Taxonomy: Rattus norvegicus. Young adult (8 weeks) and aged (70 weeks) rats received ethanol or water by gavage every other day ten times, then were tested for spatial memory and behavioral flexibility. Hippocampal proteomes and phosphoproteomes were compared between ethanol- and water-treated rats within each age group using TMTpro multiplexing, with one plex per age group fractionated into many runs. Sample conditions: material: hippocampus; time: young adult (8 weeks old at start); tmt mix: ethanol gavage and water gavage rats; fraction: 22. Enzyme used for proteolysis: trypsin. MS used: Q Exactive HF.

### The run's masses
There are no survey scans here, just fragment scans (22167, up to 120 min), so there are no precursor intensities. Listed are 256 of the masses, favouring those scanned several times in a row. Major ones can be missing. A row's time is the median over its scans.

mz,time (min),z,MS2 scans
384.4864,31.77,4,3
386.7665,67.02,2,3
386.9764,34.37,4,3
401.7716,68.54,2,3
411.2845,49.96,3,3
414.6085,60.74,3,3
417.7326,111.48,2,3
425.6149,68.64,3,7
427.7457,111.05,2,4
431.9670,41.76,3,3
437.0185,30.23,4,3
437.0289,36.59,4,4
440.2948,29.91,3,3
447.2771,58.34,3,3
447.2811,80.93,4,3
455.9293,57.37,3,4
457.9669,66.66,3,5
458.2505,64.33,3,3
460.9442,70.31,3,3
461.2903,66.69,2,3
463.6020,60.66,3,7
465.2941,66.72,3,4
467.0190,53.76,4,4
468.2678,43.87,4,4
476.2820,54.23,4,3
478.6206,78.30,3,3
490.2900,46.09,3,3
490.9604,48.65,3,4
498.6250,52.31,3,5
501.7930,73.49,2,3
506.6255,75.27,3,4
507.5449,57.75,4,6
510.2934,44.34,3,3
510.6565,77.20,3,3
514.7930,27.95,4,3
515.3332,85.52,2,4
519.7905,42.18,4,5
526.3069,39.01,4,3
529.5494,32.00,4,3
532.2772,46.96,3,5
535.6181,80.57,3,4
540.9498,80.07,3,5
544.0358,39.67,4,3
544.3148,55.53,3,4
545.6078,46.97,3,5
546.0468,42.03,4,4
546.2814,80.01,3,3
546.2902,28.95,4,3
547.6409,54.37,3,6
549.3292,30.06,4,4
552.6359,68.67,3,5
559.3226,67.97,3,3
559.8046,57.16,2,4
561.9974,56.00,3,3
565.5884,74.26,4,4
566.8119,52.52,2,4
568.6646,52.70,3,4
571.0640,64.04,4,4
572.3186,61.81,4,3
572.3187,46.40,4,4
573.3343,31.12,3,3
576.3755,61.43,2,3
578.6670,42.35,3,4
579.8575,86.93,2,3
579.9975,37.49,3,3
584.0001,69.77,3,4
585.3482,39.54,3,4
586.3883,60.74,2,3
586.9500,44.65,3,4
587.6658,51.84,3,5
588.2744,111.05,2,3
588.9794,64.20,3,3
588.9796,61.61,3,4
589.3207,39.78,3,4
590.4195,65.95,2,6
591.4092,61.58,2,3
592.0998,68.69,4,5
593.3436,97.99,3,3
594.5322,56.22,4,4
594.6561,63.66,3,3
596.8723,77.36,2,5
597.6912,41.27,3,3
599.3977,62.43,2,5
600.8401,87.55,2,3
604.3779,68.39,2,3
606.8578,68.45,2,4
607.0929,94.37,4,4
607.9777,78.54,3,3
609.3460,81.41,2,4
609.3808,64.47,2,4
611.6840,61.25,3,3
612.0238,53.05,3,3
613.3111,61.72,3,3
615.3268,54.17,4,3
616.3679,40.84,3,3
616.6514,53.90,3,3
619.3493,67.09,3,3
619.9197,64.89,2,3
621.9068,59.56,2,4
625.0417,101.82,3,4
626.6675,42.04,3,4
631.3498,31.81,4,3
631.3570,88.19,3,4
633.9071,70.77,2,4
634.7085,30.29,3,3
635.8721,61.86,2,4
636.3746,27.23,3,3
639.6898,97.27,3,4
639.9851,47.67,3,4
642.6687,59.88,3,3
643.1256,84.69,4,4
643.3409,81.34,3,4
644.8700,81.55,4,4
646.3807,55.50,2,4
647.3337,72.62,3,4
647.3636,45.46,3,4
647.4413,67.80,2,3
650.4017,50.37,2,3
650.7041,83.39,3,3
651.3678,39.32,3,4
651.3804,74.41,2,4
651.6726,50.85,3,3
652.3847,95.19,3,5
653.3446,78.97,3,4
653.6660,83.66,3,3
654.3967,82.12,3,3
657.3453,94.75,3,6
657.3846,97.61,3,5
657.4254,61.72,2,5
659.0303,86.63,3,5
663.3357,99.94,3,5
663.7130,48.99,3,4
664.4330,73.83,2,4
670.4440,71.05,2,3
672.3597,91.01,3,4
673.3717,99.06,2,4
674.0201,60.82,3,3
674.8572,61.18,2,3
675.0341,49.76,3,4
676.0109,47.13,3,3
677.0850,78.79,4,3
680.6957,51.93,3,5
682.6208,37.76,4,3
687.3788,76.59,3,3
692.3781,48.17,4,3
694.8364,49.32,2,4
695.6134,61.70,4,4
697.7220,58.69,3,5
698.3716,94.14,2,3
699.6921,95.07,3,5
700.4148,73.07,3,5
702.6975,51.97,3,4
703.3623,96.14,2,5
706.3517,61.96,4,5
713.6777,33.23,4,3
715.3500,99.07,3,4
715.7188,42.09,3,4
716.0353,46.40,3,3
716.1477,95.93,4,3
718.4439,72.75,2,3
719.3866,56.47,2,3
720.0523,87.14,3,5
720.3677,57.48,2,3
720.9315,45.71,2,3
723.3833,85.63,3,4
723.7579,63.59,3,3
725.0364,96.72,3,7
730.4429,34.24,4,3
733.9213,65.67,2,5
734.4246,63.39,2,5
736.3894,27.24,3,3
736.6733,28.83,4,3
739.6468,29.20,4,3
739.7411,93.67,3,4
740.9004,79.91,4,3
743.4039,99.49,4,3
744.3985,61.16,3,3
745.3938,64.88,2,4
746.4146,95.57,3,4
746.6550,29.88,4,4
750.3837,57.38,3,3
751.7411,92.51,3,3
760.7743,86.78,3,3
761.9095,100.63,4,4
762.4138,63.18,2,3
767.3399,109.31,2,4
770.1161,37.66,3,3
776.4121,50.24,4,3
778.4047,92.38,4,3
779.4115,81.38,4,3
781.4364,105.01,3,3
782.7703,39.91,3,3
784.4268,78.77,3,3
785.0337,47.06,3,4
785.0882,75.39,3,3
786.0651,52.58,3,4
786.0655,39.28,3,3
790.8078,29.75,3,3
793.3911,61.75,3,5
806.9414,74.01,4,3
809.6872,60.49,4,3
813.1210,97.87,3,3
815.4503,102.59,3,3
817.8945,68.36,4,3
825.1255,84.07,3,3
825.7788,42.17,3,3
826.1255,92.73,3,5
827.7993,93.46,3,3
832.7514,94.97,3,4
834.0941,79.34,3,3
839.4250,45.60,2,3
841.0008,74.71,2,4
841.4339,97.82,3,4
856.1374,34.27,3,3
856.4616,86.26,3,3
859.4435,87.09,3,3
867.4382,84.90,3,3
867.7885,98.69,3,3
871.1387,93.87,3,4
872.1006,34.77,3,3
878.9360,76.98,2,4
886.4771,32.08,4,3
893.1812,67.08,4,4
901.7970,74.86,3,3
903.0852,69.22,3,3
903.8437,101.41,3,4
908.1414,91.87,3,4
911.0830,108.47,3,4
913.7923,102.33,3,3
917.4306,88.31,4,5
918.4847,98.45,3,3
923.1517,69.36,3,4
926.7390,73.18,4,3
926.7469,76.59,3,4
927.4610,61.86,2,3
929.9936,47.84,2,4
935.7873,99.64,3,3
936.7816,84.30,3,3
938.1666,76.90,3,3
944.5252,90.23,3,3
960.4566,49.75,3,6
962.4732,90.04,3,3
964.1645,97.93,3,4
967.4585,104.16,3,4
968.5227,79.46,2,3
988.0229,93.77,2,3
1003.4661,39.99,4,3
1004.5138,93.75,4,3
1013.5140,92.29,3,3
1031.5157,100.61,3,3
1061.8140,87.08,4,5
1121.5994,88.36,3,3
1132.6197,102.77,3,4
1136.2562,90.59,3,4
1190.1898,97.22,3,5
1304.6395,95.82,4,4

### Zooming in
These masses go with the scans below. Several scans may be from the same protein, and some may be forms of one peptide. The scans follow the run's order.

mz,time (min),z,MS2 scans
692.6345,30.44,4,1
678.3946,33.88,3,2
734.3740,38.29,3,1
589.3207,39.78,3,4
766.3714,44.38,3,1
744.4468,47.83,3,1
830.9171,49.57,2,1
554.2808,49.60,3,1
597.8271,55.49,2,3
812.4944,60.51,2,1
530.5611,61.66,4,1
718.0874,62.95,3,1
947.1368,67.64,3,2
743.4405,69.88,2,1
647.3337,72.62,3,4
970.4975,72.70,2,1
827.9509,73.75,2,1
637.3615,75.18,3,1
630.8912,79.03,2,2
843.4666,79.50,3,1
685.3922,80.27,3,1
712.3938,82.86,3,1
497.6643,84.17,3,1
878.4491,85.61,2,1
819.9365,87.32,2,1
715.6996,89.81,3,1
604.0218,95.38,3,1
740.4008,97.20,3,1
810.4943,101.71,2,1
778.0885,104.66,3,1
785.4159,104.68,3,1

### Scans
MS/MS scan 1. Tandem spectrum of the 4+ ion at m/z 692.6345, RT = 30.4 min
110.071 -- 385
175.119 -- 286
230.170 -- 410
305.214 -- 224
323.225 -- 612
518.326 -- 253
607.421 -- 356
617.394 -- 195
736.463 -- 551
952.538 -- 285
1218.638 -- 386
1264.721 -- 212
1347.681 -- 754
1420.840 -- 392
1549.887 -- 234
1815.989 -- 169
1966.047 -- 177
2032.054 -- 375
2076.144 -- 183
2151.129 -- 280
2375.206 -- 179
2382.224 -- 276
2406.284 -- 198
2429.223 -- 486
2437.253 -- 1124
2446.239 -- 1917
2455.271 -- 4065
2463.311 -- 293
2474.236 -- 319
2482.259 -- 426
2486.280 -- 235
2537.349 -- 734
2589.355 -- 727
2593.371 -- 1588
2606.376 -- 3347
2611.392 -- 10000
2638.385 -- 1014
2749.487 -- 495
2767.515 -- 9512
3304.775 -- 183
Marked peaks:
  175.119 y1+
  607.421 y2+
  736.463 y3+
  952.538 y5+
  1218.638 y7+
  1347.681 y8+
  1966.047 y11+
  2151.129 y13+
  2406.284 y16+
  518.326 b3+
  617.394 b4+
  1420.840 b9+
  1549.887 b10+
  1815.989 b12+
  2032.054 b14+
  2767.515 prec+
  110.071 imm(H)
  305.214 whole tag
Leading candidate: [+304.2071]-GGVVNAAK[+304.2071]DEHETDEK[+304.2071]R - 99%
Protein: U2 snRNP-associated SURP motif-containing protein (U2surp, A0A8I5ZXP5)

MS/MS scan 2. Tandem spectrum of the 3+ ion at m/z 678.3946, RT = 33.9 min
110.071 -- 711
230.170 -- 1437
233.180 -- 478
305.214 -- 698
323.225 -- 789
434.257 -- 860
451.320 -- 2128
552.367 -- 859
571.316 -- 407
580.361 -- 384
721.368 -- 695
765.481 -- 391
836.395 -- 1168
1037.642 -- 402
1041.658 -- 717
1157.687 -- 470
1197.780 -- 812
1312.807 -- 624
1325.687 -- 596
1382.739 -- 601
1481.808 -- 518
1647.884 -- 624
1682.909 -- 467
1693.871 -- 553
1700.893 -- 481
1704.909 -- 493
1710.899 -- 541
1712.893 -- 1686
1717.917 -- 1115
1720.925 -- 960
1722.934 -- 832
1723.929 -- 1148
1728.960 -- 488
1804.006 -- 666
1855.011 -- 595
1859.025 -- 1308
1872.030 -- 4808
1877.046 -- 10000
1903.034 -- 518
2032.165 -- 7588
Marked peaks:
  451.320 y1+
  552.367 y2+
  765.481 y4+
  1197.780 y5+
  1312.807 y6+
  434.257 b1+
  721.368 b4+
  836.395 b5+
  1382.739 b7+
  1481.808 b8+
  305.214 whole tag
Leading candidate: [+304.2071]-EATDDK[+304.2071]NVTK[+304.2071] - 99%
Protein: Probable arginine--tRNA ligase, mitochondrial (Rars2, B0BNA3)

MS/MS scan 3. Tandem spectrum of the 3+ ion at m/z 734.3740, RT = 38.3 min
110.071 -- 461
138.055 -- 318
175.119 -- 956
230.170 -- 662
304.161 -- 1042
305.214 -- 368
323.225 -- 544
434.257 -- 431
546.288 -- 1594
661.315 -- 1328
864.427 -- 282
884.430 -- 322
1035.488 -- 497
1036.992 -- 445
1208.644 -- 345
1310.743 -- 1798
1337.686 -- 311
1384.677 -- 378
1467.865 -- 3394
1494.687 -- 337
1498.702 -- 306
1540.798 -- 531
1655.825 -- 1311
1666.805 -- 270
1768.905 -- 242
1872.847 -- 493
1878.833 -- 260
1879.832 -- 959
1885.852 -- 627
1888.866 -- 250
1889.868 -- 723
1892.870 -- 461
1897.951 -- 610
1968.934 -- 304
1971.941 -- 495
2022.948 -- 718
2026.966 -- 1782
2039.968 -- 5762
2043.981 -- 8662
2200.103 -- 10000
Marked peaks:
  175.119 y1+
  304.161 y2+
  546.288 y4+
  661.315 y5+
  1208.644 y7+
  1337.686 y8+
  1666.805 y11+
  884.430 y12++
  434.257 b1+
  864.427 b5+
  1540.798 b8+
  1655.825 b9+
  1768.905 b10+
  1897.951 b11+
  305.214 whole tag
Leading candidate: [+304.2071]-ETAEEEK[+304.2071]DDLEER - 99%
Protein: Rat GCP360 (Golgb1, Q63714)

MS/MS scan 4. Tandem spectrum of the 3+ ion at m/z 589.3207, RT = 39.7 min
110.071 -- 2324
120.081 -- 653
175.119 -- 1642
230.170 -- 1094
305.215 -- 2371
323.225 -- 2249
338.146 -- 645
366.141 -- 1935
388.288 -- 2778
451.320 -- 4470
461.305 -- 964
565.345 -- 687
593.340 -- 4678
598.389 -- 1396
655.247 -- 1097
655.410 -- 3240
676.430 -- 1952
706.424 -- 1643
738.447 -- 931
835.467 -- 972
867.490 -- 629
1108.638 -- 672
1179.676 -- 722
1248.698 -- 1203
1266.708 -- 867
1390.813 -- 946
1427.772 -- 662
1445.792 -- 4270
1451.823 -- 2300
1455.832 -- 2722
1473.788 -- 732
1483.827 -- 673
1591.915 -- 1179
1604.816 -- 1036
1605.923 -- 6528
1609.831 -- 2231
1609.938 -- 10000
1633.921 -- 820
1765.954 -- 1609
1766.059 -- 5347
Marked peaks:
  451.320 y1+
  598.389 y2+
  655.410 y3+
  1605.923 y8+
  593.340 b2+
  706.424 b3+
  835.467 b4+
  738.447 y4-CH4SO+
  867.490 y5-CH4SO+
  565.345 a2+
  1765.954 prec+
  120.081 imm(F)
  305.215 whole tag
Leading candidate: C[+57.0215]K[+304.2071]LEEM[+15.9949]GFK[+304.2071] - 99%
Protein: Septin (Septin6, A0A8I6AA08)

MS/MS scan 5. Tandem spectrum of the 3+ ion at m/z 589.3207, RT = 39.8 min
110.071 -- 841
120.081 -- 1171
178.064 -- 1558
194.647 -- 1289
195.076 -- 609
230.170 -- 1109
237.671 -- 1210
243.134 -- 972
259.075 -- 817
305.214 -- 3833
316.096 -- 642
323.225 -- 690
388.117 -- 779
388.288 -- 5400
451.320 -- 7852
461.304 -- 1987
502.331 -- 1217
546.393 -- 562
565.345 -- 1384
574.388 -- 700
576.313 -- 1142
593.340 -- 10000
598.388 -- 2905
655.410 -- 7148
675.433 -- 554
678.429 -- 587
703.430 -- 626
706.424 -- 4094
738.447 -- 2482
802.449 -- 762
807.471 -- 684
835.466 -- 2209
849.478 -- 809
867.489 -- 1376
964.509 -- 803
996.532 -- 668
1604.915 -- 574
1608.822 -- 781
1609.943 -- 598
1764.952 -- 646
Same precursor as scan 4 and at about the same time. Recurring here: scan 4's b2+, b3+, b4+, y1+, y2+ and y3+.
Marked peaks:
  451.320 y1+
  598.388 y2+
  655.410 y3+
  802.449 y4+
  593.340 b2+
  706.424 b3+
  835.466 b4+
  964.509 b5+
  738.447 y4-CH4SO+
  867.489 y5-CH4SO+
  996.532 y6-CH4SO+
  576.313 b2-NH3+
  565.345 a2+
  678.429 a3+
  807.471 a4+
  243.134 internal-LE
  546.393 internal-K[+304.2071]L
  675.433 internal-K[+304.2071]LE
  120.081 imm(F)
  305.214 whole tag
Leading candidate: C[+57.0215]K[+304.2071]LEEM[+15.9949]GFK[+304.2071] - 99%
Protein: Septin (Septin6, A0A8I6AA08)

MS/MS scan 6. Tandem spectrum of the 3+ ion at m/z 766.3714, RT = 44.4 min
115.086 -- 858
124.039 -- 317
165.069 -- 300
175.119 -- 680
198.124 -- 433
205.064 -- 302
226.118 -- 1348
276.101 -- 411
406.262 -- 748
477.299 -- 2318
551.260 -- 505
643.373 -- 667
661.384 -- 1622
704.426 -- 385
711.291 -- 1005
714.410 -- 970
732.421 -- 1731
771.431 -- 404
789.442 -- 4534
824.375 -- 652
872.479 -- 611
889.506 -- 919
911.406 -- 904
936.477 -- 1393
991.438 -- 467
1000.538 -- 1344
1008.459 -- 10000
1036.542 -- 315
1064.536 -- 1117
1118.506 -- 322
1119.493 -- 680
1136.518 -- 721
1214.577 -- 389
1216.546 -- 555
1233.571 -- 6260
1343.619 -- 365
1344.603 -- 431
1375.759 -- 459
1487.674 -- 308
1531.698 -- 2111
Marked peaks:
  175.119 y1+
  551.260 y5+
  711.291 y6+
  824.375 y7+
  911.406 y8+
  1008.459 y9+
  1136.518 y10+
  1233.571 y11+
  406.262 b1+
  477.299 b2+
  661.384 b4+
  732.421 b5+
  789.442 b6+
  936.477 b7+
  1064.536 b8+
  991.438 y9-NH3+
  1118.506 y10-H2O+
  1119.493 y10-NH3+
  1216.546 y11-NH3+
  1343.619 y12-H2O+
  1344.603 y12-NH3+
  643.373 b4-H2O+
  714.410 b5-H2O+
  771.431 b6-H2O+
  872.479 b7-CH4SO+
  1000.538 b8-CH4SO+
  704.426 a5+
  1036.542 a8+
  198.124 internal-QP-CO
  205.064 internal-GM[+15.9949]
  226.118 internal-QP
  276.101 internal-M[+15.9949]Q
Leading candidate: [+304.2071]-TAPSAGM[+15.9949]QPQPSLC[+57.0215]SSAMR - 99%
Protein: calcium/calmodulin-dependent protein kinase (Camk2g, A0ABK0M3B6)

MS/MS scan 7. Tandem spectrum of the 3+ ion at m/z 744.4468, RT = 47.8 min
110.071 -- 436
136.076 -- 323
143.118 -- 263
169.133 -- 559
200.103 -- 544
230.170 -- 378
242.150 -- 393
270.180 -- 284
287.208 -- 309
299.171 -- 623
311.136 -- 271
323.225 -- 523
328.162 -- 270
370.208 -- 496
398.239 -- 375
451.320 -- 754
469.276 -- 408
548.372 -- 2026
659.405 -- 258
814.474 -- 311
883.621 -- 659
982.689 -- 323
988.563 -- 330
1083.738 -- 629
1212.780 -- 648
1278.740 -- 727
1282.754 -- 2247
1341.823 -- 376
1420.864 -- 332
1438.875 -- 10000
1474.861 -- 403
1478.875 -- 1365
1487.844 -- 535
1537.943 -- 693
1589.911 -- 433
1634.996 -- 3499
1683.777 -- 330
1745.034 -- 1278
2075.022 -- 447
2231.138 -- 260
Marked peaks:
  451.320 y1+
  883.621 y2+
  982.689 y3+
  1083.738 y4+
  1212.780 y5+
  1341.823 y6+
  1438.875 y7+
  1537.943 y8+
  1634.996 y9+
  270.180 b3+
  398.239 b4+
  469.276 b5+
  1420.864 y7-H2O+
  1745.034 y10-H2O+
  200.103 internal-QA
  242.150 internal-LQ
  299.171 internal-GLQ
  328.162 internal-QAQ
  370.208 internal-GLQA
  988.563 internal-PEETVK[+304.2071]
Leading candidate: VGLQAQPVPEETVK[+304.2071]K[+304.2071] - 99%
Protein: Ankyrin-3 (Ank3, O70511)

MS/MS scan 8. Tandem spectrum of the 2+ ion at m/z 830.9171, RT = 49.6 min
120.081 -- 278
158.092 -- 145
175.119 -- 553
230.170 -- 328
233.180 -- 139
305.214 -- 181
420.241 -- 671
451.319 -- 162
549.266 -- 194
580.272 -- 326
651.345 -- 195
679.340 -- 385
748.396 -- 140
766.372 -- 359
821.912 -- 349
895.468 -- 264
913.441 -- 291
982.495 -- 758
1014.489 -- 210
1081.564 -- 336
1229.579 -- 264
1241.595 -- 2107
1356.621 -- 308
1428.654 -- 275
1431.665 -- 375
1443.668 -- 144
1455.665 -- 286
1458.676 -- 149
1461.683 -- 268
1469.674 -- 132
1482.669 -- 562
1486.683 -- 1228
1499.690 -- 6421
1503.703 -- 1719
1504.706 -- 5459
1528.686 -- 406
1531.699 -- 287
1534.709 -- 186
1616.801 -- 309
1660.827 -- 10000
Marked peaks:
  175.119 y1+
  748.396 y7+
  895.468 y8+
  982.495 y9+
  1081.564 y10+
  1241.595 y11+
  420.241 b1+
  580.272 b2+
  679.340 b3+
  766.372 b4+
  913.441 b5+
  1014.489 b6+
  1229.579 b8+
  158.092 y1-NH3+
  651.345 a3+
  821.912 prec-H2O++
  1660.827 prec+
  120.081 imm(F)
  305.214 whole tag
Leading candidate: [+304.2071]-DC[+57.0215]VSFTTNVSAR - 99%
Protein: Ankyrin-3 (Ank3, O70511)

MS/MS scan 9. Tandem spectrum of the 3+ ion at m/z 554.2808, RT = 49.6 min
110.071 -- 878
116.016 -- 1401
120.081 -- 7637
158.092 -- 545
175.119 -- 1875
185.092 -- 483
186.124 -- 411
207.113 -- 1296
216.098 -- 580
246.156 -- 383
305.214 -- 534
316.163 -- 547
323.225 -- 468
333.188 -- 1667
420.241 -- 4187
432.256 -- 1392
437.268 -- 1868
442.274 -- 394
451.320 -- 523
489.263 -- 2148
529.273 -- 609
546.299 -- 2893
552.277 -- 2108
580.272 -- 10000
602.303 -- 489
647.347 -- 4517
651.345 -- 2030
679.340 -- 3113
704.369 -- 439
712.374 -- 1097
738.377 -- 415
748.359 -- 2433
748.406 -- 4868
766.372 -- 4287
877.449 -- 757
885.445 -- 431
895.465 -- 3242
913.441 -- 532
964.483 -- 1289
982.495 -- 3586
The same neutral mass as scan 8, at another charge and at about the same time. Recurring here: scan 8's b1+, b2+, b3+, b4+, b5+, y1+, y8+ and y9+.
Marked peaks:
  175.119 y1+
  246.156 y2+
  333.188 y3+
  432.256 y4+
  546.299 y5+
  647.347 y6+
  895.465 y8+
  982.495 y9+
  420.241 b1+
  580.272 b2+
  679.340 b3+
  766.372 b4+
  913.441 b5+
  158.092 y1-NH3+
  316.163 y3-NH3+
  529.273 y5-NH3+
  877.449 y8-H2O+
  964.483 y9-H2O+
  748.359 b4-H2O+
  552.277 a2+
  651.345 a3+
  738.377 a4+
  885.445 a5+
  216.098 internal-TN
  120.081 imm(F)
  305.214 whole tag
Leading candidate: [+304.2071]-DC[+57.0215]VSFTTNVSAR - 99%
Protein: Ankyrin-3 (Ank3, O70511)

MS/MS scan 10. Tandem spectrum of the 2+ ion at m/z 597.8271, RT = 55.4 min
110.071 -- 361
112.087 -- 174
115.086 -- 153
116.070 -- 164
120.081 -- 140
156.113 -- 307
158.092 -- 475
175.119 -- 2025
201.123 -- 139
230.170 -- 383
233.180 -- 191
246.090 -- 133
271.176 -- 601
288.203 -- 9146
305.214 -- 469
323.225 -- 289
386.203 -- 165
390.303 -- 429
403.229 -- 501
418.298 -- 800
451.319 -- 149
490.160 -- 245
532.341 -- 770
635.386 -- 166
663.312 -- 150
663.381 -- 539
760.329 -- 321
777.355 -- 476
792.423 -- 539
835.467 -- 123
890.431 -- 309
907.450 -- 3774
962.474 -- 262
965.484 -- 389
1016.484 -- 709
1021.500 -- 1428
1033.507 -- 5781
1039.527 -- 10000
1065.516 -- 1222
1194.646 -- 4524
Marked peaks:
  175.119 y1+
  288.203 y2+
  403.229 y3+
  663.312 y5+
  777.355 y6+
  418.298 b1+
  532.341 b2+
  663.381 b3+
  792.423 b4+
  907.450 b5+
  158.092 y1-NH3+
  271.176 y2-NH3+
  386.203 y3-NH3+
  760.329 y6-NH3+
  890.431 b5-NH3+
  390.303 a1+
  635.386 a3+
  1194.646 prec+
  246.090 internal-NM
  490.160 internal-NMED
  112.087 imm(R-NH3)
  305.214 whole tag
Leading candidate: [+304.2071]-INMEDLR - 99%
Protein: Septin (Septin6, A0A8I6AA08)

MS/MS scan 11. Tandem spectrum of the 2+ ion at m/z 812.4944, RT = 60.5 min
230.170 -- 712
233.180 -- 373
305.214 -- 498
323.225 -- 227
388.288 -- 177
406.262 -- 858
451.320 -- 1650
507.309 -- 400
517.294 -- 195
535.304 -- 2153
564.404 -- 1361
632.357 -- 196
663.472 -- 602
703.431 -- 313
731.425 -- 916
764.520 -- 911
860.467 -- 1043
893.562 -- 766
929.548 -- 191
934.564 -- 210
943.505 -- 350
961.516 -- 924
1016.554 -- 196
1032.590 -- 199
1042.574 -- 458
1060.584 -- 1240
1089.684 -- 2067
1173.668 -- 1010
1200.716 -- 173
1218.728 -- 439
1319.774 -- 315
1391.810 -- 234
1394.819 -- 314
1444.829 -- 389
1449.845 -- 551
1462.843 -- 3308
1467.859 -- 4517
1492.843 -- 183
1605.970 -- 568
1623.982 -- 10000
Marked peaks:
  451.320 y1+
  564.404 y2+
  663.472 y3+
  764.520 y4+
  893.562 y5+
  1089.684 y7+
  1218.728 y8+
  406.262 b1+
  535.304 b2+
  632.357 b3+
  731.425 b4+
  860.467 b5+
  961.516 b6+
  1060.584 b7+
  1173.668 b8+
  1200.716 y8-H2O+
  517.294 b2-H2O+
  943.505 b6-H2O+
  1042.574 b7-H2O+
  507.309 a2+
  703.431 a4+
  1032.590 a7+
  1623.982 prec+
  305.214 whole tag
Leading candidate: [+304.2071]-TEPVETVLK[+304.2071] - 99%
Protein: 15-oxoprostaglandin 13-reductase (Ptgr3, D4A264)

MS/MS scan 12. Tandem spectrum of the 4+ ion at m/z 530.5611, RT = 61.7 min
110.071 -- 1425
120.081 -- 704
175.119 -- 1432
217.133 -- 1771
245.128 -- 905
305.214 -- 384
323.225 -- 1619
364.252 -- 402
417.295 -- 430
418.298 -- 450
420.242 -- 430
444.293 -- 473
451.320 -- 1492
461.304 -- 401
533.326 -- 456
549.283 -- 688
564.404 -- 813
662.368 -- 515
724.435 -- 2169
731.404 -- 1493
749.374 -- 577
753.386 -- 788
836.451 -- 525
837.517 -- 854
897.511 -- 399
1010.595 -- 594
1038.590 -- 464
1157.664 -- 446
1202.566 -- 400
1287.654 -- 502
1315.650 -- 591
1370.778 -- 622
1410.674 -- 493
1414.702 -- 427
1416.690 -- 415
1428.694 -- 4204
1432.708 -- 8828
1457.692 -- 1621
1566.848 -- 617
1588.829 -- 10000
Marked peaks:
  451.320 y1+
  564.404 y2+
  724.435 y3+
  837.517 y4+
  1370.778 y9+
  110.071 imm(H)
  120.081 imm(F)
  305.214 whole tag
Leading candidate: [+304.2071]-PFLSPLEGHIC[+57.0215]LK[+304.2071] - 90%
Protein: Anillin, actin binding protein (Anln, A0A8I6AE50)

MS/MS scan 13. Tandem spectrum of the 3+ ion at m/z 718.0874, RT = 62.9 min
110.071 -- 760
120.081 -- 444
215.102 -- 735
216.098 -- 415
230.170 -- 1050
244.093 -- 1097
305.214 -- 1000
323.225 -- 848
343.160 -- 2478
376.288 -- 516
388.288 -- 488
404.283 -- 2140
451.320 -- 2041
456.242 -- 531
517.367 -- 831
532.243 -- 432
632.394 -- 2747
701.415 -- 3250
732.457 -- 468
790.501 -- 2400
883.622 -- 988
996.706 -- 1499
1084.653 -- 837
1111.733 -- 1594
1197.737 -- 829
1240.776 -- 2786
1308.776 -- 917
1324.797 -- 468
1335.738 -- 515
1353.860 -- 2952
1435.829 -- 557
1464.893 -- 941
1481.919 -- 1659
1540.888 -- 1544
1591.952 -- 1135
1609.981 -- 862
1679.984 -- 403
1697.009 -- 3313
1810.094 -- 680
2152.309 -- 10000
Marked peaks:
  451.320 y1+
  883.622 y2+
  996.706 y3+
  1111.733 y4+
  1240.776 y5+
  1353.860 y6+
  1481.919 y7+
  1609.981 y8+
  1697.009 y9+
  1810.094 y10+
  215.102 b2+
  343.160 b3+
  456.242 b4+
  1464.893 y7-NH3+
  732.457 y7-H2O++
  1591.952 y8-H2O+
  1679.984 y9-NH3+
  216.098 internal-SQ
  244.093 internal-DQ
  305.214 whole tag
Leading candidate: VDQLSQQLEDLK[+304.2071]K[+304.2071] - 99%
Protein: Protein phosphatase 1, regulatory subunit 13B (Ppp1r13b, A0ABK0LM46)

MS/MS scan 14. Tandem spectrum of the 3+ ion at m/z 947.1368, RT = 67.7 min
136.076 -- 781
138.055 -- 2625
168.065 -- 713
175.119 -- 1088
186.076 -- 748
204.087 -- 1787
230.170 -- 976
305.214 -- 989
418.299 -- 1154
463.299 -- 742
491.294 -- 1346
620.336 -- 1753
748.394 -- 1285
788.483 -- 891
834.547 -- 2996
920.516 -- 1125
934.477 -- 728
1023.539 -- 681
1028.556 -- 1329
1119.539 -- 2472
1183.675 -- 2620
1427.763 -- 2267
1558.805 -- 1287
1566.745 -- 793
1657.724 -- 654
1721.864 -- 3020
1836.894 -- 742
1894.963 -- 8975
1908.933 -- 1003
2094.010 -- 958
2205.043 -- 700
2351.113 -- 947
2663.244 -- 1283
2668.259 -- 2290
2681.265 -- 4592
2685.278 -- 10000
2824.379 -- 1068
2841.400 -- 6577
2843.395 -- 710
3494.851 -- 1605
Marked peaks:
  175.119 y1+
  834.547 y4+
  1183.675 y7+
  491.294 b1+
  620.336 b2+
  748.394 b3+
  1119.539 b7+
  463.299 a1+
  136.076 imm(Y)
  305.214 whole tag
Leading candidate: [+304.2071]-WEQGQADYMGADSFDNIK[+304.2071]R - 90%
Protein: Glycogenin-1 (Gyg1, O08730)

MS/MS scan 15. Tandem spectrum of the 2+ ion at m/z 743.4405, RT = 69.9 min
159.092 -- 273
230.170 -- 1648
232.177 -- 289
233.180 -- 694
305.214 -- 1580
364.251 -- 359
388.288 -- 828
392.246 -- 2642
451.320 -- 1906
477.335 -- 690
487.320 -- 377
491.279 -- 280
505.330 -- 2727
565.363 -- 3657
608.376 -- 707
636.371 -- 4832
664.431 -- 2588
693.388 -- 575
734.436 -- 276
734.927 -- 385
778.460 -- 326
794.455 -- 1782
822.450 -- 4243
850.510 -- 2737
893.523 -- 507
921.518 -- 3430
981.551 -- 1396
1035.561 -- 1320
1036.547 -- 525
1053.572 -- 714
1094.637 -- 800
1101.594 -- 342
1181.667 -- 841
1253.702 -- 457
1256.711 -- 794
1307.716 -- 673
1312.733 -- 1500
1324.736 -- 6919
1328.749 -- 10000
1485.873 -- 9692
Marked peaks:
  451.320 y1+
  565.363 y2+
  664.431 y3+
  850.510 y4+
  981.551 y5+
  491.279 y5++
  1094.637 y6+
  392.246 b1+
  505.330 b2+
  636.371 b3+
  822.450 b4+
  921.518 b5+
  1035.561 b6+
  487.320 b2-H2O+
  364.251 a1+
  477.335 a2+
  608.376 a3+
  794.455 a4+
  893.523 a5+
  734.436 prec-H2O++
  734.927 prec-NH3++
  1485.873 prec+
  159.092 imm(W)
  305.214 whole tag
Leading candidate: [+304.2071]-SLMWVNK[+304.2071] - 99%
Protein: CB1 cannabinoid receptor-interacting protein 1 (Cnrip1, Q5M7A7)

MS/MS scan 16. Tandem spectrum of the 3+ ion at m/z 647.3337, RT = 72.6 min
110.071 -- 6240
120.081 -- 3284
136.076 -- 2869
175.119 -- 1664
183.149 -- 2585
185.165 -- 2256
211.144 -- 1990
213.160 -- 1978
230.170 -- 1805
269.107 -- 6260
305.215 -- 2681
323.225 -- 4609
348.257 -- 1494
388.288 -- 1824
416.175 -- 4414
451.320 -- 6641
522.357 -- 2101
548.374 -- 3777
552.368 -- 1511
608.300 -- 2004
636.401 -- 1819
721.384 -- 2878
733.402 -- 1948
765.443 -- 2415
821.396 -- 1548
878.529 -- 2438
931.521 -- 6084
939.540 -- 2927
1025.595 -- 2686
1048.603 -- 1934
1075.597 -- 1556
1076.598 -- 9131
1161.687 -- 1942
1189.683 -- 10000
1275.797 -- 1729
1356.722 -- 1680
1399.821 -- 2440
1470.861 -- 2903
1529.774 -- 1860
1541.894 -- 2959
Marked peaks:
  175.119 y1+
  733.402 y6+
  821.396 b5+
  120.081 imm(F)
  305.215 whole tag
Leading candidate: [+304.2071]-QEDGSLC[+57.0215]LVQFPSR - 60%
Protein: Signal recognition particle 19 kDa protein (Srp19, A0A8I6AFH8), if the peptide is right

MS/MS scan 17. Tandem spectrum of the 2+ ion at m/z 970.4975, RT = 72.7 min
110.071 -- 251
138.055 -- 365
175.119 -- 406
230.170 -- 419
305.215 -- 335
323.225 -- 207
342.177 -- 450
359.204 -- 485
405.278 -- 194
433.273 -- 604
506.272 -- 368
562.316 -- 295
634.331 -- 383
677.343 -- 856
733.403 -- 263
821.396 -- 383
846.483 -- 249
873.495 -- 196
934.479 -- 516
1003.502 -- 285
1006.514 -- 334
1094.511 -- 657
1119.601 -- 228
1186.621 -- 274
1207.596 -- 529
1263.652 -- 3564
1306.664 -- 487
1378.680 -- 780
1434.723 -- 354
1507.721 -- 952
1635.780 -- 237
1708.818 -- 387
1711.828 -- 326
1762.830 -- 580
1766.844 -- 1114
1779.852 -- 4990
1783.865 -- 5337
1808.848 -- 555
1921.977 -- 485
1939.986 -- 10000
Marked peaks:
  175.119 y1+
  359.204 y3+
  506.272 y4+
  634.331 y5+
  733.403 y6+
  846.483 y7+
  1006.514 y8+
  1119.601 y9+
  1263.652 y11+
  1378.680 y12+
  1507.721 y13+
  433.273 b1+
  562.316 b2+
  677.343 b3+
  821.396 b5+
  934.479 b6+
  1094.511 b7+
  1207.596 b8+
  1306.664 b9+
  1434.723 b10+
  342.177 y3-NH3+
  405.278 a1+
  1939.986 prec+
  305.215 whole tag
Leading candidate: [+304.2071]-QEDGSLC[+57.0215]LVQFPSR - 99%
Protein: Signal recognition particle 19 kDa protein (Srp19, A0A8I6AFH8)

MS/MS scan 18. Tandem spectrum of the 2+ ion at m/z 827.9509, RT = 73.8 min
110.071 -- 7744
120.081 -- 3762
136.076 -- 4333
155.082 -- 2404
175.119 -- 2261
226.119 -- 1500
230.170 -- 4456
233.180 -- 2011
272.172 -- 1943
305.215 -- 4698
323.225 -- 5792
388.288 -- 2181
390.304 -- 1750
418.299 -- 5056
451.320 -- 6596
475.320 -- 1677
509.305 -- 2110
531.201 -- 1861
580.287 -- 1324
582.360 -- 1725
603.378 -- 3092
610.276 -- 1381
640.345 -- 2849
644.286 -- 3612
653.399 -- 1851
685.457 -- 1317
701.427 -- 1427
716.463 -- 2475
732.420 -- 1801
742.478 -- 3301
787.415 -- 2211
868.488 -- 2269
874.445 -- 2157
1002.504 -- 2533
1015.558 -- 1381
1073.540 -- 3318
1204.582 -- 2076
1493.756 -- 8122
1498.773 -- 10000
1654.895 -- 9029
Marked peaks:
  451.320 y1+
  582.360 y2+
  653.399 y3+
  868.488 y5+
  1015.558 y6+
  509.305 b2+
  640.345 b3+
  787.415 b4+
  874.445 b5+
  1002.504 b6+
  1073.540 b7+
  1204.582 b8+
  1654.895 prec+
  120.081 imm(F)
  305.215 whole tag
Leading candidate: [+304.2071]-GFMFSQAMK[+304.2071] - 99%
Protein: A-kinase anchor protein 10, mitochondrial (Akap10, A0A8I6ABZ8)

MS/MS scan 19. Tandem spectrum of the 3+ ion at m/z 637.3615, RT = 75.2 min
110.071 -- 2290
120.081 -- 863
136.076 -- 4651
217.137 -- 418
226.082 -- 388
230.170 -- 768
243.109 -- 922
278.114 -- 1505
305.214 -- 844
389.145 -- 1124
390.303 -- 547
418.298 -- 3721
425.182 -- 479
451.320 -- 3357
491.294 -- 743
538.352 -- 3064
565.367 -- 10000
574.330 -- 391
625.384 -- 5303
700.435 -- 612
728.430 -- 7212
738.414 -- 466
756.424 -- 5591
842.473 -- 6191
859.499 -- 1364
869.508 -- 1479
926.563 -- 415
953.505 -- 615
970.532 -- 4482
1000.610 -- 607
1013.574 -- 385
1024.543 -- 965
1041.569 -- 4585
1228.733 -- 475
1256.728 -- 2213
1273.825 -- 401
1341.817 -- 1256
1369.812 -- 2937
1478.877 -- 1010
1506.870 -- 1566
Marked peaks:
  451.320 y1+
  538.352 y2+
  625.384 y3+
  756.424 y4+
  869.508 y5+
  418.298 b1+
  565.367 b2+
  728.430 b3+
  842.473 b4+
  970.532 b5+
  1041.569 b6+
  738.414 y4-H2O+
  953.505 b5-NH3+
  1024.543 b6-NH3+
  390.303 a1+
  700.435 a3+
  1013.574 a6+
  243.109 internal-NQ
  278.114 internal-YN
  425.182 internal-FYN
  120.081 imm(F)
  136.076 imm(Y)
  305.214 whole tag
Leading candidate: [+304.2071]-IFYNQAIMSSK[+304.2071] - 99%
Protein: Methylcrotonoyl-CoA carboxylase beta chain, mitochondrial (Mccc2, Q5XIT9)

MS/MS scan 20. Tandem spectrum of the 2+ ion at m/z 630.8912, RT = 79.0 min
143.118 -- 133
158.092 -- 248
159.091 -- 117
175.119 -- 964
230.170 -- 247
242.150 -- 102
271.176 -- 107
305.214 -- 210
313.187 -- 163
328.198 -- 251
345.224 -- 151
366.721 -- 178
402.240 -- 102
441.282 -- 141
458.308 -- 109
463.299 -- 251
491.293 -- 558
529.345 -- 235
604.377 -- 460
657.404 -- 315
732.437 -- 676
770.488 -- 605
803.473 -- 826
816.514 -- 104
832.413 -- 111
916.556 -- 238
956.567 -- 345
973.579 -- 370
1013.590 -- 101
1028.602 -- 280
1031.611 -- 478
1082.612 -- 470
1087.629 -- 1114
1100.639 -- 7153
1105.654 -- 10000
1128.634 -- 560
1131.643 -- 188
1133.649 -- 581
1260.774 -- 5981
Marked peaks:
  175.119 y1+
  345.224 y3+
  458.308 y4+
  529.345 y5+
  657.404 y6+
  770.488 y7+
  491.293 b1+
  604.377 b2+
  732.437 b3+
  803.473 b4+
  916.556 b5+
  973.579 b6+
  158.092 y1-NH3+
  271.176 y2-NH3+
  328.198 y3-NH3+
  441.282 y4-NH3+
  463.299 a1+
  1260.774 prec+
  159.091 imm(W)
  305.214 whole tag
Leading candidate: [+304.2071]-WIQAIGLR - 99%
Protein: PTPRF interacting protein alpha 2 (Ppfia2, A0A8I6AM56)

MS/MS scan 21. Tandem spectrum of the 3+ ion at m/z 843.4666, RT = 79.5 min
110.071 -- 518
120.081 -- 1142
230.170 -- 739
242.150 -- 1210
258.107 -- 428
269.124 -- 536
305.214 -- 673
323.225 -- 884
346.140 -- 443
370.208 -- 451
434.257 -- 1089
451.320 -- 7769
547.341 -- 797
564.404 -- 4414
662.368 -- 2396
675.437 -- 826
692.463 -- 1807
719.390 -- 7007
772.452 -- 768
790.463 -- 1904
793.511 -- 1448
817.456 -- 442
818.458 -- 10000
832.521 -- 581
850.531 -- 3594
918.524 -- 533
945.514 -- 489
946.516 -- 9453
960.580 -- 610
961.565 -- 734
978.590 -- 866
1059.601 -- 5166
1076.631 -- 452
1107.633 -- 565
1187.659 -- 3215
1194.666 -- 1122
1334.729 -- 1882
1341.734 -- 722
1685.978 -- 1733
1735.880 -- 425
Marked peaks:
  451.320 y1+
  564.404 y2+
  692.463 y3+
  793.511 y4+
  850.531 y5+
  978.590 y6+
  1107.633 y7+
  1194.666 y8+
  1341.734 y9+
  434.257 b1+
  547.341 b2+
  662.368 b3+
  719.390 b4+
  818.458 b5+
  946.516 b6+
  1059.601 b7+
  1187.659 b8+
  1334.729 b9+
  1735.880 b13+
  675.437 y3-NH3+
  832.521 y5-H2O+
  960.580 y6-H2O+
  961.565 y6-NH3+
  790.463 a5+
  918.524 a6+
  242.150 internal-QL
  258.107 internal-EQ
  370.208 internal-QLQ
  120.081 imm(F)
  305.214 whole tag
Leading candidate: [+304.2071]-ELDGVQLQFSEQGTQIK[+304.2071] - 99%
Protein: Rat GCP360 (Golgb1, Q63714)

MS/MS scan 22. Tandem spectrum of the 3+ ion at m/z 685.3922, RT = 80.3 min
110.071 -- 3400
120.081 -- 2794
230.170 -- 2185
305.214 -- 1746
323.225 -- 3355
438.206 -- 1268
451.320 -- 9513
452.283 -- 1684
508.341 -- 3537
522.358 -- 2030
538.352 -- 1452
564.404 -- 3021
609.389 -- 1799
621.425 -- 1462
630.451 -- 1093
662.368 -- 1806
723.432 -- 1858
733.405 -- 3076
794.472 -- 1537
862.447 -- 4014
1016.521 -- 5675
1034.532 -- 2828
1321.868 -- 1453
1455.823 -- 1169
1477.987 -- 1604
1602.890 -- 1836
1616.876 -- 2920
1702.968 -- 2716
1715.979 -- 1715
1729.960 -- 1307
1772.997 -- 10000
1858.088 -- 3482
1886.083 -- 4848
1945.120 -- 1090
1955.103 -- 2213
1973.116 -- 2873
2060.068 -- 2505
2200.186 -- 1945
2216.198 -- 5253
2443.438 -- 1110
Marked peaks:
  451.320 y1+
  522.358 y2+
  609.389 y3+
  723.432 y4+
  794.472 y5+
  662.368 b3+
  733.405 b4+
  862.447 b5+
  1034.532 b7+
  1016.521 b7-H2O+
  305.214 whole tag
Leading candidate: [+304.2071]-LEDAEATLLANSAK[+304.2071] - 99%
Protein: Rat GCP360 (Golgb1, Q63714)

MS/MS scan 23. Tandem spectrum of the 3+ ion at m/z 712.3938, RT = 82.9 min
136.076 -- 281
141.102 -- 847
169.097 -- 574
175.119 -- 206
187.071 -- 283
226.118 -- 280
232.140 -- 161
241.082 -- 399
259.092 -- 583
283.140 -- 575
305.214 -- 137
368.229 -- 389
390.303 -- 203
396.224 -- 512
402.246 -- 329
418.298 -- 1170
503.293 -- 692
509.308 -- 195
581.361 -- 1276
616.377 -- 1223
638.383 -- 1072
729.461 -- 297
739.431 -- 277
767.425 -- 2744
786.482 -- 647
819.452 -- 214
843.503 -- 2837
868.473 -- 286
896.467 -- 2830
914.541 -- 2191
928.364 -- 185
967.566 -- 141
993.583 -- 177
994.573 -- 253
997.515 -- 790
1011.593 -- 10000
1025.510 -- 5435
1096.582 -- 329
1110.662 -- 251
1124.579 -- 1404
Marked peaks:
  175.119 y1+
  232.140 y2+
  402.246 y4+
  503.293 y5+
  616.377 y6+
  729.461 y7+
  786.482 y8+
  843.503 y9+
  914.541 y10+
  1011.593 y11+
  1110.662 y12+
  418.298 b1+
  581.361 b2+
  638.383 b3+
  767.425 b4+
  896.467 b5+
  1025.510 b6+
  1124.579 b7+
  993.583 y11-H2O+
  994.573 y11-NH3+
  390.303 a1+
  739.431 a4+
  868.473 a5+
  997.515 a6+
  1096.582 a7+
  141.102 internal-PA-CO
  169.097 internal-PA
  187.071 internal-GE
  226.118 internal-PAG
  241.082 internal-EE-H2O
  259.092 internal-EE
  283.140 internal-PAGG
  396.224 internal-PAGGI
  509.308 internal-PAGGII
  136.076 imm(Y)
  305.214 whole tag
Leading candidate: [+304.2071]-LYGEEEVPAGGIITGIGR - 99%
Protein: Methylcrotonoyl-CoA carboxylase beta chain, mitochondrial (Mccc2, Q5XIT9)

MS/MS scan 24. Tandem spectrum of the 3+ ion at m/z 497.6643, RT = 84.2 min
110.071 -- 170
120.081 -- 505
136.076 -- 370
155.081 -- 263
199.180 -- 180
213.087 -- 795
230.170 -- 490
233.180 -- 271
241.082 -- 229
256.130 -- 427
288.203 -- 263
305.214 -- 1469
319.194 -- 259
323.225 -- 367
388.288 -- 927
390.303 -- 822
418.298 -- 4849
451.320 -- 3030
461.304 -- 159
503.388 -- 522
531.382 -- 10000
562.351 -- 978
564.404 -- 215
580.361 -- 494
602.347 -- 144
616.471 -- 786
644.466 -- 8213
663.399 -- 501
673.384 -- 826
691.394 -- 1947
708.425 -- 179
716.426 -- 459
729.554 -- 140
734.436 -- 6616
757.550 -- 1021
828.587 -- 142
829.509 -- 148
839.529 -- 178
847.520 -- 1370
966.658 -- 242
Marked peaks:
  451.320 y1+
  580.361 y2+
  663.399 y3+
  734.436 y4+
  847.520 y5+
  418.298 b1+
  531.382 b2+
  644.466 b3+
  757.550 b4+
  828.587 b5+
  562.351 y2-H2O+
  716.426 y4-H2O+
  829.509 y5-H2O+
  390.303 a1+
  503.388 a2+
  616.471 a3+
  729.554 a4+
  155.081 internal-AT[-18.0106]
  213.087 internal-T[-18.0106]E
  305.214 whole tag
Leading candidate: [+304.2071]-LLLIAT[-18.0106]EK[+304.2071] - 90%
Protein: Anillin, actin binding protein (Anln, A0A8I6AE50)

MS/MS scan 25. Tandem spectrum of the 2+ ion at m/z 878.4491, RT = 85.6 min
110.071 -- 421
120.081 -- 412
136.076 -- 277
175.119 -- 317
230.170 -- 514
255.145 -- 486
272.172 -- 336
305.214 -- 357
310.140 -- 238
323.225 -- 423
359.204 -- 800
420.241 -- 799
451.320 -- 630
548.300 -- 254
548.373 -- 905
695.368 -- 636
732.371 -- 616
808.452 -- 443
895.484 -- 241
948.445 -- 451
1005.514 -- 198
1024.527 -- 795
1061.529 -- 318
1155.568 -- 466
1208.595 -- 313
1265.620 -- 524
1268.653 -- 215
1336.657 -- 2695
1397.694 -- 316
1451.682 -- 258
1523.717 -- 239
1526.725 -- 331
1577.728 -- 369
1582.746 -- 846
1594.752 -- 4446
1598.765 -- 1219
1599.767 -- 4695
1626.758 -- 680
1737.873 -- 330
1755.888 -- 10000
Marked peaks:
  175.119 y1+
  272.172 y2+
  359.204 y3+
  732.371 y6+
  948.445 y8+
  1061.529 y9+
  1208.595 y10+
  1265.620 y11+
  1336.657 y12+
  420.241 b1+
  548.300 b3+
  695.368 b4+
  808.452 b5+
  895.484 b6+
  1024.527 b7+
  1155.568 b8+
  1268.653 b9+
  1397.694 b10+
  255.145 y2-NH3+
  1755.888 prec+
  120.081 imm(F)
  305.214 whole tag
Leading candidate: [+304.2071]-DAGFISEMLESPR - 99%
Protein: Serine/threonine-protein kinase LMTK2 (Lmtk2, D3ZBH5)

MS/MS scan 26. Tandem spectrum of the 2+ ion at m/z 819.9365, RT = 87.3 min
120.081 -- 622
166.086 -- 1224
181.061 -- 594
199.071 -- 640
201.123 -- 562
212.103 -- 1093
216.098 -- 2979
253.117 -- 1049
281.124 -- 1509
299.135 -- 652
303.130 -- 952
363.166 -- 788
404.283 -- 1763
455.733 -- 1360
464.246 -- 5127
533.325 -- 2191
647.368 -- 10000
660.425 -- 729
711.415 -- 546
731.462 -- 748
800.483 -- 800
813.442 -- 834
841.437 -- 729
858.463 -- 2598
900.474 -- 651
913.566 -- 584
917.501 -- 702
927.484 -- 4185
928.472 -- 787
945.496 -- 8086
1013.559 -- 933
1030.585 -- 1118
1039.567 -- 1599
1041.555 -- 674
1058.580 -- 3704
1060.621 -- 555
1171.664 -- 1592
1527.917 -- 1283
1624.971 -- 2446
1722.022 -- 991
Marked peaks:
  166.086 y1+
  253.117 y2+
  404.283 b1+
  533.325 b2+
  647.368 b3+
  858.463 b5+
  945.496 b6+
  1058.580 b7+
  1171.664 b8+
  363.166 y3-H2O+
  841.437 b5-NH3+
  927.484 b6-H2O+
  928.472 b6-NH3+
  1041.555 b7-NH3+
  917.501 a6+
  1030.585 a7+
  201.123 internal-SL
  212.103 internal-NP
  216.098 internal-SQ
  281.124 internal-PNS-H2O
  299.135 internal-PNS
  303.130 internal-SQS
  120.081 imm(F)
Leading candidate: [+304.2071]-VENPNSLISQSF - 99%
Protein: Ankyrin-3 (Ank3, O70511)

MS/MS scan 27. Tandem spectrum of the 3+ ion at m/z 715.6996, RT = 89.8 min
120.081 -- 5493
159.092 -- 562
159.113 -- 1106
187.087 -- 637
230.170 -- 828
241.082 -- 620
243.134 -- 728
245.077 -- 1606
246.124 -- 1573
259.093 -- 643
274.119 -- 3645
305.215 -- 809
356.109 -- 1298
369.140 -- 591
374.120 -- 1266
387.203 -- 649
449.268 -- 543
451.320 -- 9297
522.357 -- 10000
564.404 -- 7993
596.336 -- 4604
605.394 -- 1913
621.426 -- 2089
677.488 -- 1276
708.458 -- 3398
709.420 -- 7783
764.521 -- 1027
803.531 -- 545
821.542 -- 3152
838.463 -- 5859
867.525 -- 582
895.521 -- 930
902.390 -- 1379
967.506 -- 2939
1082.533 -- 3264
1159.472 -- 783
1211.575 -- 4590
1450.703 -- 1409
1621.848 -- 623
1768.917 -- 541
Marked peaks:
  451.320 y1+
  522.357 y2+
  621.426 y3+
  708.458 y4+
  821.542 y5+
  274.119 b2+
  387.203 b3+
  902.390 b7+
  803.531 y5-H2O+
  1159.472 b10-H2O+
  246.124 a2+
  241.082 internal-EE-H2O
  243.134 internal-IE
  259.093 internal-EE
  120.081 imm(F)
  159.092 imm(W)
  305.215 whole tag
Leading candidate: SWIEEQEMGSFLSVAK[+304.2071] - 99%
Protein: Cytosol aminopeptidase (Lap3, Q68FS4)

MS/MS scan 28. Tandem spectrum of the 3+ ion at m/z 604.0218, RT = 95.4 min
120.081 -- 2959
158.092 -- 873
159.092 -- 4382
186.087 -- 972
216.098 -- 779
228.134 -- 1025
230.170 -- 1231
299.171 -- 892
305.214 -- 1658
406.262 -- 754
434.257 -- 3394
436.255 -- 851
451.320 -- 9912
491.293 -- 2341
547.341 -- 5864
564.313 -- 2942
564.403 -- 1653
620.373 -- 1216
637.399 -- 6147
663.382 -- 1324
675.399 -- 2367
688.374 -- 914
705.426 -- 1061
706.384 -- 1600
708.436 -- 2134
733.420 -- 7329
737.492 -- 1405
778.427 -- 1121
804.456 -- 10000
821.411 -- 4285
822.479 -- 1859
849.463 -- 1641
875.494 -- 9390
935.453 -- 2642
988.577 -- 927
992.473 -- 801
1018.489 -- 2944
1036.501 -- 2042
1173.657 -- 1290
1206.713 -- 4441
Marked peaks:
  451.320 y1+
  637.399 y2+
  708.436 y3+
  822.479 y4+
  434.257 b1+
  547.341 b2+
  733.420 b3+
  804.456 b4+
  875.494 b5+
  988.577 b6+
  1173.657 b8+
  620.373 y2-NH3+
  406.262 a1+
  705.426 a3+
  158.092 internal-NA-CO
  186.087 internal-NA
  228.134 internal-LN
  299.171 internal-ALN
  159.092 imm(W)
  305.214 whole tag
Leading candidate: [+304.2071]-ELWAALNAWK[+304.2071] - 99%
Protein: Grancalcin (Gca, D3ZYI0)

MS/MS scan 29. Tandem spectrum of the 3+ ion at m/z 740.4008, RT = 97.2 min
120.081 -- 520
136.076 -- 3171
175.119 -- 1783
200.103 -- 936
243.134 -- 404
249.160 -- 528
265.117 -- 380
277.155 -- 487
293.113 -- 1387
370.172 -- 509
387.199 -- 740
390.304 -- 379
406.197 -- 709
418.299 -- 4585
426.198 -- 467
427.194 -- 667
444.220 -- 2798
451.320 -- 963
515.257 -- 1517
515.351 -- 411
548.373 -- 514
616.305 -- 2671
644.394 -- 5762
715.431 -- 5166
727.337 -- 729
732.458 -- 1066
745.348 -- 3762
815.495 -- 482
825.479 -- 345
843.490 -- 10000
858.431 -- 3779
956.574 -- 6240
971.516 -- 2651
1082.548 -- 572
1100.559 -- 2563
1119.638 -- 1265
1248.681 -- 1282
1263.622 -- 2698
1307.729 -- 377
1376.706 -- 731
Marked peaks:
  175.119 y1+
  387.199 y3+
  444.220 y4+
  515.257 y5+
  616.305 y6+
  745.348 y7+
  858.431 y8+
  971.516 y9+
  1100.559 y10+
  1263.622 y11+
  1376.706 y12+
  418.299 b1+
  515.351 b2+
  644.394 b3+
  715.431 b4+
  843.490 b5+
  956.574 b6+
  1119.638 b7+
  1248.681 b8+
  370.172 y3-NH3+
  427.194 y4-NH3+
  727.337 y7-H2O+
  1082.548 y10-H2O+
  825.479 b5-H2O+
  390.304 a1+
  815.495 a5+
  200.103 internal-AQ
  243.134 internal-EL
  249.160 internal-LY-CO
  265.117 internal-YE-CO
  277.155 internal-LY
  293.113 internal-YE
  406.197 internal-LYE
  426.198 internal-PEAQ
  136.076 imm(Y)
Leading candidate: [+304.2071]-LPEAQLYELLETAGPDR - 99%
Protein: Zinc finger CCCH-type antiviral protein 1 (Zc3hav1, Q8K3Y6)

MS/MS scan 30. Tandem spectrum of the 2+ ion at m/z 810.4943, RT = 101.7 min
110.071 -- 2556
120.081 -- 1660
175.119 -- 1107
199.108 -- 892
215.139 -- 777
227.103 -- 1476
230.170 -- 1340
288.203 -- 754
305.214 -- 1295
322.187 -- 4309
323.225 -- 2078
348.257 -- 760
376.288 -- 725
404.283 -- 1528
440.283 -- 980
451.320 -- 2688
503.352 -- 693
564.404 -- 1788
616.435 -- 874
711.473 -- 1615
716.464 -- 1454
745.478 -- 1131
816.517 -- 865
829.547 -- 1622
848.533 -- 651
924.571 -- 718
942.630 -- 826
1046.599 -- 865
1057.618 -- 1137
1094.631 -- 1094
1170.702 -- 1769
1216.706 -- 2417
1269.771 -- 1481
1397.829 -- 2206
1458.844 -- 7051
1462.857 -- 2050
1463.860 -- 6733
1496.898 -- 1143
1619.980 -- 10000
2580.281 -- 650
Marked peaks:
  175.119 y1+
  322.187 y2+
  1046.599 y9+
  1216.706 y11+
  404.283 b1+
  716.464 b5+
  829.547 b6+
  942.630 b7+
  376.288 a1+
  1619.980 prec+
  120.081 imm(F)
  305.214 whole tag
Leading candidate: [+304.2071]-VGLAALIIQDFR - 99%
Protein: Probable arginine--tRNA ligase, mitochondrial (Rars2, B0BNA3)

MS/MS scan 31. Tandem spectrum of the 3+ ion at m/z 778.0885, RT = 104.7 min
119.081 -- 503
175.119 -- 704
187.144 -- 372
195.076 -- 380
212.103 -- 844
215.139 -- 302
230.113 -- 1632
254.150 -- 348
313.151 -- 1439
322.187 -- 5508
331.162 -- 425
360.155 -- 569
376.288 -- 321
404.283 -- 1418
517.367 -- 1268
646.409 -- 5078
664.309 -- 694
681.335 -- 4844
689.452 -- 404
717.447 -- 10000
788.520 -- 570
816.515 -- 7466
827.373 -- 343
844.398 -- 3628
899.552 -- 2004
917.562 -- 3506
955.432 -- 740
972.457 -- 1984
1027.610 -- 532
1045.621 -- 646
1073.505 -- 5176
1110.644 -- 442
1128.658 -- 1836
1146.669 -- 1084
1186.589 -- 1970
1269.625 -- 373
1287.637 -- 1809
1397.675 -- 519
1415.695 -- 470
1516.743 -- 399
Marked peaks:
  175.119 y1+
  322.187 y2+
  681.335 y5+
  844.398 y6+
  972.457 y7+
  1073.505 y8+
  1186.589 y9+
  1287.637 y10+
  1415.695 y11+
  1516.743 y12+
  404.283 b1+
  517.367 b2+
  646.409 b3+
  717.447 b4+
  816.515 b5+
  917.562 b6+
  1045.621 b7+
  1146.669 b8+
  664.309 y5-NH3+
  827.373 y6-NH3+
  955.432 y7-NH3+
  1269.625 y10-H2O+
  1397.675 y11-H2O+
  899.552 b6-H2O+
  1027.610 b7-H2O+
  1128.658 b8-H2O+
  376.288 a1+
  689.452 a4+
  788.520 a5+
  187.144 internal-TL-CO
  212.103 internal-TQ-H2O
  215.139 internal-TL
  230.113 internal-TQ
  313.151 internal-TQT-H2O
  331.162 internal-TQT
  360.155 internal-PFD
Leading candidate: [+304.2071]-VLEAVTQTLTQYPFDFR - 99%
Protein: Ectonucleoside triphosphate diphosphohydrolase 2 (Entpd2, O35795)

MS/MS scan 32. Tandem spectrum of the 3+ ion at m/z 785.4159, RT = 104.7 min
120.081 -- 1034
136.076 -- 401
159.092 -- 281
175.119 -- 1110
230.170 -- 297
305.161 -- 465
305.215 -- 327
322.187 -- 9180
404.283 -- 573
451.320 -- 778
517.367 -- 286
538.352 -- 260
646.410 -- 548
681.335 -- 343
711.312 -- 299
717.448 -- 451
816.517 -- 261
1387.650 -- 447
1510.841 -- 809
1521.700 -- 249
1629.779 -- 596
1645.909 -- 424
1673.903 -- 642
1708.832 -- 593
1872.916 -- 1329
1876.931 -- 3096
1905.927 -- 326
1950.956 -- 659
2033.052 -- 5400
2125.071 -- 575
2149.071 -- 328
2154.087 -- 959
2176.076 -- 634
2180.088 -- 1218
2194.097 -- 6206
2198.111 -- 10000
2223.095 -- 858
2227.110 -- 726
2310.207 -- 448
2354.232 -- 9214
Marked peaks: nothing assigned
Leading candidate: not identified

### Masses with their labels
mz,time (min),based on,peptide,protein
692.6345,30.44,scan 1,[+304.2071]-GGVVNAAK[+304.2071]DEHETDEK[+304.2071]R,U2surp
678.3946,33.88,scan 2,[+304.2071]-EATDDK[+304.2071]NVTK[+304.2071],Rars2
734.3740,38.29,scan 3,[+304.2071]-ETAEEEK[+304.2071]DDLEER,Golgb1
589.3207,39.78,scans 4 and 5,C[+57.0215]K[+304.2071]LEEM[+15.9949]GFK[+304.2071],Septin6
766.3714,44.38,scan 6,[+304.2071]-TAPSAGM[+15.9949]QPQPSLC[+57.0215]SSAMR,Camk2g
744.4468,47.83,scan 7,VGLQAQPVPEETVK[+304.2071]K[+304.2071],Ank3
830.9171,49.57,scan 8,[+304.2071]-DC[+57.0215]VSFTTNVSAR,Ank3
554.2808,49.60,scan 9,[+304.2071]-DC[+57.0215]VSFTTNVSAR,Ank3
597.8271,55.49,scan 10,[+304.2071]-INMEDLR,Septin6
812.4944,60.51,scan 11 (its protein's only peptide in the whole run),[+304.2071]-TEPVETVLK[+304.2071],Ptgr3 (rests on one peptide)
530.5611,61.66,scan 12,[+304.2071]-PFLSPLEGHIC[+57.0215]LK[+304.2071],Anln
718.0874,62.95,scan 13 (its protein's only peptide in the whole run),VDQLSQQLEDLK[+304.2071]K[+304.2071],Ppp1r13b (rests on one peptide)
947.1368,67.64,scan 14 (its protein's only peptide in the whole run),[+304.2071]-WEQGQADYMGADSFDNIK[+304.2071]R,Gyg1 (rests on one peptide)
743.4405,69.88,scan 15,[+304.2071]-SLMWVNK[+304.2071],Cnrip1
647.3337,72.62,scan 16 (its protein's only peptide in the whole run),[+304.2071]-QEDGSLC[+57.0215]LVQFPSR (uncertain),"Srp19, if the peptide is right (rests on one peptide)"
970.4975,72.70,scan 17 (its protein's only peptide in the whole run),[+304.2071]-QEDGSLC[+57.0215]LVQFPSR,Srp19 (rests on one peptide)
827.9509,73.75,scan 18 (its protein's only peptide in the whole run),[+304.2071]-GFMFSQAMK[+304.2071],Akap10 (rests on one peptide)
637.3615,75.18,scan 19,[+304.2071]-IFYNQAIMSSK[+304.2071],Mccc2
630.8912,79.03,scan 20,[+304.2071]-WIQAIGLR,Ppfia2
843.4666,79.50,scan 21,[+304.2071]-ELDGVQLQFSEQGTQIK[+304.2071],Golgb1
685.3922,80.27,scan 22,[+304.2071]-LEDAEATLLANSAK[+304.2071],Golgb1
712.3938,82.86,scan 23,[+304.2071]-LYGEEEVPAGGIITGIGR,Mccc2
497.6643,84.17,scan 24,[+304.2071]-LLLIAT[-18.0106]EK[+304.2071],Anln
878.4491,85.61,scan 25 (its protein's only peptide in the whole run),[+304.2071]-DAGFISEMLESPR,Lmtk2 (rests on one peptide)
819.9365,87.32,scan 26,[+304.2071]-VENPNSLISQSF,Ank3
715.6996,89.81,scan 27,SWIEEQEMGSFLSVAK[+304.2071],Lap3
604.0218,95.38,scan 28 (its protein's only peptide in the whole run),[+304.2071]-ELWAALNAWK[+304.2071],Gca (rests on one peptide)
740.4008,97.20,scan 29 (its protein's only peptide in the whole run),[+304.2071]-LPEAQLYELLETAGPDR,Zc3hav1 (rests on one peptide)
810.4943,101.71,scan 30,[+304.2071]-VGLAALIIQDFR,Rars2
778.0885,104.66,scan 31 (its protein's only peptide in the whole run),[+304.2071]-VLEAVTQTLTQYPFDFR,Entpd2 (rests on one peptide)
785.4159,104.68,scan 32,unknown,-

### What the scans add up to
- Scans 2 and 30: 2 peptides of Probable arginine--tRNA ligase, mitochondrial (Rars2, B0BNA3). These scans cover residues 212-221 and 427-438 of its 578 residues.
- Scans 3, 21 and 22: 3 peptides of Rat GCP360 (Golgb1, Q63714). These scans cover residues 769-785, 1745-1758 and 1849-1861 of its 3187 residues.
- Scans 4, 5 and 10: 2 peptides of Septin (Septin6, A0A8I6AA08). These scans cover residues 281-287 and 301-309 of its 448 residues.
- Scans 7, 8, 9 and 26: 3 peptides of Ankyrin-3 (Ank3, O70511). These scans cover residues 1185-1199, 1279-1290 and 2370-2381 of its 2622 residues.
- Scans 12 and 24: 2 peptides of Anillin, actin binding protein (Anln, A0A8I6AE50). These scans cover residues 752-759 and 973-985 of its 1134 residues.
- Scans 19 and 23: 2 peptides of Methylcrotonoyl-CoA carboxylase beta chain, mitochondrial (Mccc2, Q5XIT9). These scans cover residues 108-125 and 194-204 of its 563 residues.